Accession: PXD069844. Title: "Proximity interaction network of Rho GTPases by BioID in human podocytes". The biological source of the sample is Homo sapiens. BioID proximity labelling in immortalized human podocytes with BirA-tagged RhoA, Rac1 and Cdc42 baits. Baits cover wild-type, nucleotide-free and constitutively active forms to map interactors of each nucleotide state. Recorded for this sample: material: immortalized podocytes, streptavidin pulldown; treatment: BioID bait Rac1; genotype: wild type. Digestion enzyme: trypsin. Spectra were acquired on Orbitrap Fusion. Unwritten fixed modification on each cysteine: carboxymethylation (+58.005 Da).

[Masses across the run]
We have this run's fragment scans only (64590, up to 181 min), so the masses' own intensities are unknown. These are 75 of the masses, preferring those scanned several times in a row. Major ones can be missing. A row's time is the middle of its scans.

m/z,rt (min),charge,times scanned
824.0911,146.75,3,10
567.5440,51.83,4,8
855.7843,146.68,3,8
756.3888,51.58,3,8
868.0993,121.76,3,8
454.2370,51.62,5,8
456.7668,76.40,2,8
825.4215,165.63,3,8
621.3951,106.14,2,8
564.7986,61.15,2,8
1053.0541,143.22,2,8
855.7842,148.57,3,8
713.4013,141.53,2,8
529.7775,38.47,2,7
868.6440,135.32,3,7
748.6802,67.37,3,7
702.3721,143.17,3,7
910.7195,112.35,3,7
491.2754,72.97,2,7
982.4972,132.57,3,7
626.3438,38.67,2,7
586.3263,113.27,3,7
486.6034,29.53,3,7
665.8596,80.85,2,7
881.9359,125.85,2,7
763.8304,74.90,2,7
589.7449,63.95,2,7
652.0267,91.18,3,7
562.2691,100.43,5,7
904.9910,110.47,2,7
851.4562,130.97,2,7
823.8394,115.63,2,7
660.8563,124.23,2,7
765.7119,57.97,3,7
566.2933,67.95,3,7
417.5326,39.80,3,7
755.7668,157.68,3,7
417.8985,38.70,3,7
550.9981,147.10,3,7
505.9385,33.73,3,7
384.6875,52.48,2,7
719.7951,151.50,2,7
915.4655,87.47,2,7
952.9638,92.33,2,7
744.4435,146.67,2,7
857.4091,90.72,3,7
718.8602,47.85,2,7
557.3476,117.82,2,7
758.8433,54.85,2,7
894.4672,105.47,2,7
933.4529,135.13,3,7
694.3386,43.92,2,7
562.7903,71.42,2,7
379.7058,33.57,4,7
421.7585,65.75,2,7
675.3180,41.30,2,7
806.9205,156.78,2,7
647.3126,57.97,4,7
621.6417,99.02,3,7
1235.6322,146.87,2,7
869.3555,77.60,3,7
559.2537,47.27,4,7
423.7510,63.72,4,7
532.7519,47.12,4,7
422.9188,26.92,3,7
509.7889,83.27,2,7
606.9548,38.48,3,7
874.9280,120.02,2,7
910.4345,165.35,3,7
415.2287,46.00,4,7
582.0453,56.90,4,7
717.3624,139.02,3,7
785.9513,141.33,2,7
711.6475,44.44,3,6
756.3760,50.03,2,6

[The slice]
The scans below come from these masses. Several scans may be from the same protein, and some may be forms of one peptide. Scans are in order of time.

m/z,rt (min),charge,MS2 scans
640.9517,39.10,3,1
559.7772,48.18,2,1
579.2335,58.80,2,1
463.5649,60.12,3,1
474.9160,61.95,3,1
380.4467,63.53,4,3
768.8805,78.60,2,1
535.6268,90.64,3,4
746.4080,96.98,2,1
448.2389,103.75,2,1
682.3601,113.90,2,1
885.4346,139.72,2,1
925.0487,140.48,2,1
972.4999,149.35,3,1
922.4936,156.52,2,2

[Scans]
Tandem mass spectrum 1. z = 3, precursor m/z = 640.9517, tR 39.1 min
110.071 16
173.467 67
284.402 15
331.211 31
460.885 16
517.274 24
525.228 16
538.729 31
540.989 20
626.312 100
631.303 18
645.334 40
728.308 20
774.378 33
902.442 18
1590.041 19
Peak annotations: 331.21 [y3], 517.27 [y5], 645.33 [y6], 774.38 [y7], 902.44 [y9], 631.30 [b6], 538.73 [b11^2], 110.07 [imm(H)]
Top hit: HVDHAAESDGGAEQADVGR (90%)

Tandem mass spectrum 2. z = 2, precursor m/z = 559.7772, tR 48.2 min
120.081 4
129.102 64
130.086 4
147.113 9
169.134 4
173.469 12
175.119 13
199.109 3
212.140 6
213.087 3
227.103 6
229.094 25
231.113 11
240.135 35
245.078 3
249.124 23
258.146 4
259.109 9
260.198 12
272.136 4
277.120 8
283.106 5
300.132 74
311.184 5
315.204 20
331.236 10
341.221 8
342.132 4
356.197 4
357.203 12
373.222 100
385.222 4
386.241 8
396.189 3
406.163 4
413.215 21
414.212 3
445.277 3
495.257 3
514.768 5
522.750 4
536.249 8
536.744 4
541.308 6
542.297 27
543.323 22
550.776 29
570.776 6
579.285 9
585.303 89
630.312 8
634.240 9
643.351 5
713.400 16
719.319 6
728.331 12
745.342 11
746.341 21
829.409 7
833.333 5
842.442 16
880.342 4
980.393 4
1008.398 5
Peak annotations: 175.12 [y1], 373.22 [y3], 585.30 [y5], 713.40 [y6], 357.20 [y6^2], 842.44 [y7], 495.26 [y8^2], 277.12 [b2], 406.16 [b3], 746.34 [b6], 356.20 [y3-17], 413.22 [y7-17^2], 259.11 [b2-18], 728.33 [b6-18], 249.12 [a2], 550.78 [prec-18^2], 199.11 [int(PT)], 213.09 [int(PD)], 240.14 [int(EK-18)], 258.15 [int(EK)], 120.08 [imm(F)]
Top hit: EFEKPDPTR (99%)

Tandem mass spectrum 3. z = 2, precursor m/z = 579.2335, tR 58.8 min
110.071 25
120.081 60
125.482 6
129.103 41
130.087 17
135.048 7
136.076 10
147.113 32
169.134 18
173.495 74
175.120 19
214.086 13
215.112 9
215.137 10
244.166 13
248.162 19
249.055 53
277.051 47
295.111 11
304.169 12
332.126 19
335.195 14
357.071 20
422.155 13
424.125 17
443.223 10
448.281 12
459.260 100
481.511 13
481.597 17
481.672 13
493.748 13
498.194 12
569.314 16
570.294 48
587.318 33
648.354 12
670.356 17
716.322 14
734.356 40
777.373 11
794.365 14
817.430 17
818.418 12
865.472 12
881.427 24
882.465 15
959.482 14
Peak annotations: 147.11 [y1], 248.16 [y2], 459.26 [y5], 587.32 [y6], 734.36 [y7], 881.43 [y8], 277.05 [b2], 424.13 [b3], 129.10 [y1-18], 130.09 [y1-17], 569.31 [y6-18], 570.29 [y6-17], 670.36 [y7-64], 817.43 [y8-64], 249.06 [a2], 295.11 [int(FM(ox))], 120.08 [imm(F)]
Top hit: DCFM(ox)QPGGTK (99%)

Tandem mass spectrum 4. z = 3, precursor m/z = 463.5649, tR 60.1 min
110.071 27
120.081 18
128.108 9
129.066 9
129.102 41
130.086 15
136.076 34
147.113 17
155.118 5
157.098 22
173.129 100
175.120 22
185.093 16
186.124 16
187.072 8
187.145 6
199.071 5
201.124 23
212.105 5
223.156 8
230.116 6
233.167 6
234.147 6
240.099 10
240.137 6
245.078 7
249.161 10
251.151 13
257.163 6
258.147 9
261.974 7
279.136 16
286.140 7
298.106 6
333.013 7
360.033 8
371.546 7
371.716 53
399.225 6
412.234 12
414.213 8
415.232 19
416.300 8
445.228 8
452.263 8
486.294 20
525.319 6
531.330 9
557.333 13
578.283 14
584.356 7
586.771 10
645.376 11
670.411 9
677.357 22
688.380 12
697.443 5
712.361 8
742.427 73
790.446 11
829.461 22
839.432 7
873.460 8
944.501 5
Peak annotations: 147.11 [y1], 412.23 [y3], 525.32 [y4], 688.38 [y5], 873.46 [y7], 944.50 [y8], 201.12 [b2], 129.10 [y1-18], 130.09 [y1-17], 257.16 [y2-18], 258.15 [y2-17], 173.13 [a2], 414.21 [int(YLH)], 110.07 [imm(H)], 136.08 [imm(Y)]
Top hit: TVEDAGQYLHQK (99%)

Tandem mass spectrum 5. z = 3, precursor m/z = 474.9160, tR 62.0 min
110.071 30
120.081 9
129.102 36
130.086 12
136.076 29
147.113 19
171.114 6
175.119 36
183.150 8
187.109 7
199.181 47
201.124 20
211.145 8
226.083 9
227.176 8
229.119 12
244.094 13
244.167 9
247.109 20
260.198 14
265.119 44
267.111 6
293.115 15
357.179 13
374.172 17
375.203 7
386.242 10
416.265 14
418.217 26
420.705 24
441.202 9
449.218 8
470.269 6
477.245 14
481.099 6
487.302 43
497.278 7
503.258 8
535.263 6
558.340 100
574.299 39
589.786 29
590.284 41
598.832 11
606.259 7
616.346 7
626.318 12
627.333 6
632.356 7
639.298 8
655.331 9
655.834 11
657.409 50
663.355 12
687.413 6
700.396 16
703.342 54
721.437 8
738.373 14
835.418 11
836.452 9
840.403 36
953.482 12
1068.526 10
Peak annotations: 175.12 [y1], 375.20 [y3], 503.26 [y4], 574.30 [y5], 703.34 [y6], 840.40 [y7], 420.71 [y7^2], 953.48 [y8], 477.25 [y8^2], 1068.53 [y9], 655.33 [y11^2], 227.18 [b2], 470.27 [b4], 589.79 [y10-18^2], 590.28 [y10-17^2], 199.18 [a2], 357.18 [int(LQD)], 110.07 [imm(H)], 655.83 [y11^2 isotope]
Top hit: LLQDLHEAQAER (99%)

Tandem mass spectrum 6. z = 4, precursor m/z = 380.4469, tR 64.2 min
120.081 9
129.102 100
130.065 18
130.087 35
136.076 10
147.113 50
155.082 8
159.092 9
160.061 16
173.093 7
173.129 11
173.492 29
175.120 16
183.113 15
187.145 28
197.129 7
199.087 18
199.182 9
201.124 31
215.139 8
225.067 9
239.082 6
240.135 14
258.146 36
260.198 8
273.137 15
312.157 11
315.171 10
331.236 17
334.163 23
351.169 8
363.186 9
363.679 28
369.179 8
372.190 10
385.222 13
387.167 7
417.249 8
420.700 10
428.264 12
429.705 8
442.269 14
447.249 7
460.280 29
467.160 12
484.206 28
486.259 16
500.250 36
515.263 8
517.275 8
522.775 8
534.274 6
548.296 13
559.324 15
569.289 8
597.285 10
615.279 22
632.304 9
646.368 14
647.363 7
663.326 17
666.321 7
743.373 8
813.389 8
Peak annotations: none made
Top hit: not identified

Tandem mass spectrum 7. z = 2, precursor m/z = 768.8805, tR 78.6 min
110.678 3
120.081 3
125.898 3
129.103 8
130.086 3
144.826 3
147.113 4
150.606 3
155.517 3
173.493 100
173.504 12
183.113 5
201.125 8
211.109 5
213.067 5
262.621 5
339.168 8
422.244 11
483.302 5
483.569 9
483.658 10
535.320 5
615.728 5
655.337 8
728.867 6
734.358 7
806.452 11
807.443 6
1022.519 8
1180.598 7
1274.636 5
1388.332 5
Peak annotations: 147.11 [y1], 422.24 [y3], 535.32 [y4], 806.45 [y7], 1022.52 [y9], 1180.60 [y11], 129.10 [y1-18], 130.09 [y1-17], 211.11 [b2-18], 339.17 [b3-18], 201.13 [a2], 120.08 [imm(F)]
Top hit: EVQGTSEN(deam)GVIFQK (85%)

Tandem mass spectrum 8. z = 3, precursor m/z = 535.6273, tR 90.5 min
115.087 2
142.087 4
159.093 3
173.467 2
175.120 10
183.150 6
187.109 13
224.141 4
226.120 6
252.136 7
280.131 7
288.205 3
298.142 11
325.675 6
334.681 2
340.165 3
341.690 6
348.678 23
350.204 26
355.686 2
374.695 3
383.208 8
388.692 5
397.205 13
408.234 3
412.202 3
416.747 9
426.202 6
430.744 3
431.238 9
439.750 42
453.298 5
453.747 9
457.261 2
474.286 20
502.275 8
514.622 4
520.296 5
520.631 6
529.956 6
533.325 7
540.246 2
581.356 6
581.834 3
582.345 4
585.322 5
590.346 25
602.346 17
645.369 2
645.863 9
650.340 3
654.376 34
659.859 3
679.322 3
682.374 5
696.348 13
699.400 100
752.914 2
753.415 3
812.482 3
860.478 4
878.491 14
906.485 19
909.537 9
Peak annotations: none made
Top hit: not identified

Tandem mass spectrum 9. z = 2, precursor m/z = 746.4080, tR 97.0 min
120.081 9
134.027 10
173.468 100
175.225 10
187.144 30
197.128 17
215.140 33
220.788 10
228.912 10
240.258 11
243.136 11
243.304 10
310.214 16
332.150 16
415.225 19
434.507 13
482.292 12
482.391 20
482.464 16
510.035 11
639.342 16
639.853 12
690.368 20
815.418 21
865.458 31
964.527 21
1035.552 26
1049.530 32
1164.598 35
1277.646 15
Peak annotations: 865.46 [y7], 964.53 [y8], 1035.55 [y9], 1164.60 [y10], 639.34 [y11^2], 215.14 [b2], 197.13 [b2-18], 310.21 [b3-18], 187.14 [a2]
Top hit: ITLEAVLNTTCKK (90%)

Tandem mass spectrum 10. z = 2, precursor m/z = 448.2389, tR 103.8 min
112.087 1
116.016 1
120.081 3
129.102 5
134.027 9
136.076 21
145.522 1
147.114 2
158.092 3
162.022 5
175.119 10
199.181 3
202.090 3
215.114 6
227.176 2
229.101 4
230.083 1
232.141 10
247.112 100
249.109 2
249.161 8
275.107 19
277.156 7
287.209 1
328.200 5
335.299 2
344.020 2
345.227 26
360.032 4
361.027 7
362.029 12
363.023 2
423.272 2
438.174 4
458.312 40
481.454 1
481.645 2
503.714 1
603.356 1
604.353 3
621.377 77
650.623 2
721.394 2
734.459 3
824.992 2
Peak annotations: 175.12 [y1], 232.14 [y2], 345.23 [y3], 458.31 [y4], 621.38 [y5], 734.46 [y6], 275.11 [b2], 438.17 [b3], 158.09 [y1-17], 215.11 [y2-17], 328.20 [y3-17], 604.35 [y5-17], 134.03 [a1], 247.11 [a2], 199.18 [int(LI-28)], 227.18 [int(LI)], 249.16 [int(LY-28)], 277.16 [int(LY)], 112.09 [imm(R-17)], 136.08 [imm(Y)]
Top hit: CLYLIGR (99%)

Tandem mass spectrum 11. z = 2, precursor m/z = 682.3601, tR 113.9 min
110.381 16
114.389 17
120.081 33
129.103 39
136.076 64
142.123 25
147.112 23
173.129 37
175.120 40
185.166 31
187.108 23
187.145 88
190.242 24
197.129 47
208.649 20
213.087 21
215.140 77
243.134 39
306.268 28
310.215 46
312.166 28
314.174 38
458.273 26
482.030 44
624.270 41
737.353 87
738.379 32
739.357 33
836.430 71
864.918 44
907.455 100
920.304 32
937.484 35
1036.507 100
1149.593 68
Against scan 9, the neutral mass is about 128.10 Da lighter. The peaks in common include that scan's b2. Moved by the same mass: scan 9's y7 to 737.35 (y6 here), y8 to 836.43 (y7 here), y9 to 907.46 (y8 here), y10 to 1036.51 (y9 here).
Peak annotations: 147.11 [y1], 624.27 [y5], 737.35 [y6], 836.43 [y7], 907.46 [y8], 1036.51 [y9], 1149.59 [y10], 215.14 [b2], 129.10 [y1-18], 197.13 [b2-18], 310.22 [b3-18], 187.15 [a2], 243.13 [int(LE)], 314.17 [int(LEA)]
Top hit: ITLEAVLNTTCK (99%)

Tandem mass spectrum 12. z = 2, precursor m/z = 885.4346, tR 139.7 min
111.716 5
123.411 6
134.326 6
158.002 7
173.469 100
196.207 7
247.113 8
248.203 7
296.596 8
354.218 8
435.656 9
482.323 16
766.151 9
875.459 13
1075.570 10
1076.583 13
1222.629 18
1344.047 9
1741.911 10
Peak annotations: 875.46 [y7], 1075.57 [y9], 1222.63 [y10], 247.11 [a2], 1076.58 [y9 isotope]
Top hit: LCSSVFSLSEEELLR (60%)

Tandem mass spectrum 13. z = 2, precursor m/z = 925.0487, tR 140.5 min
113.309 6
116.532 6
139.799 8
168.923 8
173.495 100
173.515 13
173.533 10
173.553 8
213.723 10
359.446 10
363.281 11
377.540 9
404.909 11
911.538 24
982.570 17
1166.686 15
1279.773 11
Peak annotations: 911.54 [y8], 982.57 [y9], 1166.69 [y11], 1279.77 [y12]
Top hit: GLQLSALALAPAEVQVLR (60%)

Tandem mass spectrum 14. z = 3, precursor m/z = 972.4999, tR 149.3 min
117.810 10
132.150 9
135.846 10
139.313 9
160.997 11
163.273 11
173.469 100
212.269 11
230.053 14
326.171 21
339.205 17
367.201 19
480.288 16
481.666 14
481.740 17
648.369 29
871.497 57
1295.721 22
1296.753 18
Peak annotations: 871.50 [y8], 1295.72 [y12], 648.37 [y12^2], 367.20 [b4], 480.29 [b5], 339.21 [a4], 326.17 [int(EPV)]
Top hit: (pyro)-QAALLGNEDTAVEEPVPEVVPVQVETAK (60%)

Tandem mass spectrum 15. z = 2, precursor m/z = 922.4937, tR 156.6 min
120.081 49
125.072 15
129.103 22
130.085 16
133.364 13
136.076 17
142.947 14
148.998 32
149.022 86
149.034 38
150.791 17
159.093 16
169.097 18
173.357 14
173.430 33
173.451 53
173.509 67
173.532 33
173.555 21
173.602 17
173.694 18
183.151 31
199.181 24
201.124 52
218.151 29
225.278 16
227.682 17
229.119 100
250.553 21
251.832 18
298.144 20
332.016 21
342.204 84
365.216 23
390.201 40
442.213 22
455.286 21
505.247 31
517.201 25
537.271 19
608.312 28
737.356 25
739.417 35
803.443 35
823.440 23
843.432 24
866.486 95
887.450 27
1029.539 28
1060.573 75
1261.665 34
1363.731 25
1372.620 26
Peak annotations: 218.15 [y2], 390.20 [y4], 537.27 [y5], 608.31 [y6], 737.36 [y7], 1060.57 [y10], 1261.67 [y12], 229.12 [b2], 342.20 [b3], 455.29 [b4], 129.10 [y1-18], 130.09 [y1-17], 201.12 [a2], 120.08 [imm(F)]
Top hit: DIILQSNPLLEAFGN(deam)AK (98%)

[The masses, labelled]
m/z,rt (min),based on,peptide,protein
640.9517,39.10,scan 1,HVDHAAESDGGAEQADVGR,EVC2
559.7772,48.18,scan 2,EFEKPDPTR,ZCCHC17
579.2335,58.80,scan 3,DCFM(ox)QPGGTK,ZCCHC17
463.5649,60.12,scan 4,TVEDAGQYLHQK,EVC2
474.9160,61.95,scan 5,LLQDLHEAQAER,BRD9
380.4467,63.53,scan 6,unassigned,-
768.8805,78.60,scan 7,EVQGTSEN(deam)GVIFQK,EVC2
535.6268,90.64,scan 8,unassigned,-
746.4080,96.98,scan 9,ITLEAVLNTTCKK,ZCCHC17
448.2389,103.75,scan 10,CLYLIGR,MYO1E
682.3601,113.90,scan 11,ITLEAVLNTTCK,ZCCHC17
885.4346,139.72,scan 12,LCSSVFSLSEEELLR (uncertain),"EVC2, if the peptide is right"
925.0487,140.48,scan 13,GLQLSALALAPAEVQVLR (uncertain),"CNNM3, if the peptide is right"
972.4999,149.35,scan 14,(pyro)-QAALLGNEDTAVEEPVPEVVPVQVETAK (uncertain),"BRD9, if the peptide is right"
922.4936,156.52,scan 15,DIILQSNPLLEAFGN(deam)AK,MYO1E (or a close relative)

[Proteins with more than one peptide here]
- Scans 1, 4 and 7: 3 peptides of Limbin (EVC2, Q86UK5). These scans cover residues 157-170, 699-710 and 1166-1184 of its 1308 residues. Scan 12 may belong here too.
- Scans 2, 3, 9 and 11: 4 peptides of Zinc finger CCHC domain-containing protein 17 (ZCCHC17, Q9NP64). These scans cover residues 123-135, 145-154 and 172-180 of its 241 residues.
- Scans 10 and 15: 2 peptides of Unconventional myosin-Ie (MYO1E, Q12965). These scans cover residues 144-160 and 790-796 of its 1108 residues. 1 of the peptides could also come from a close relative.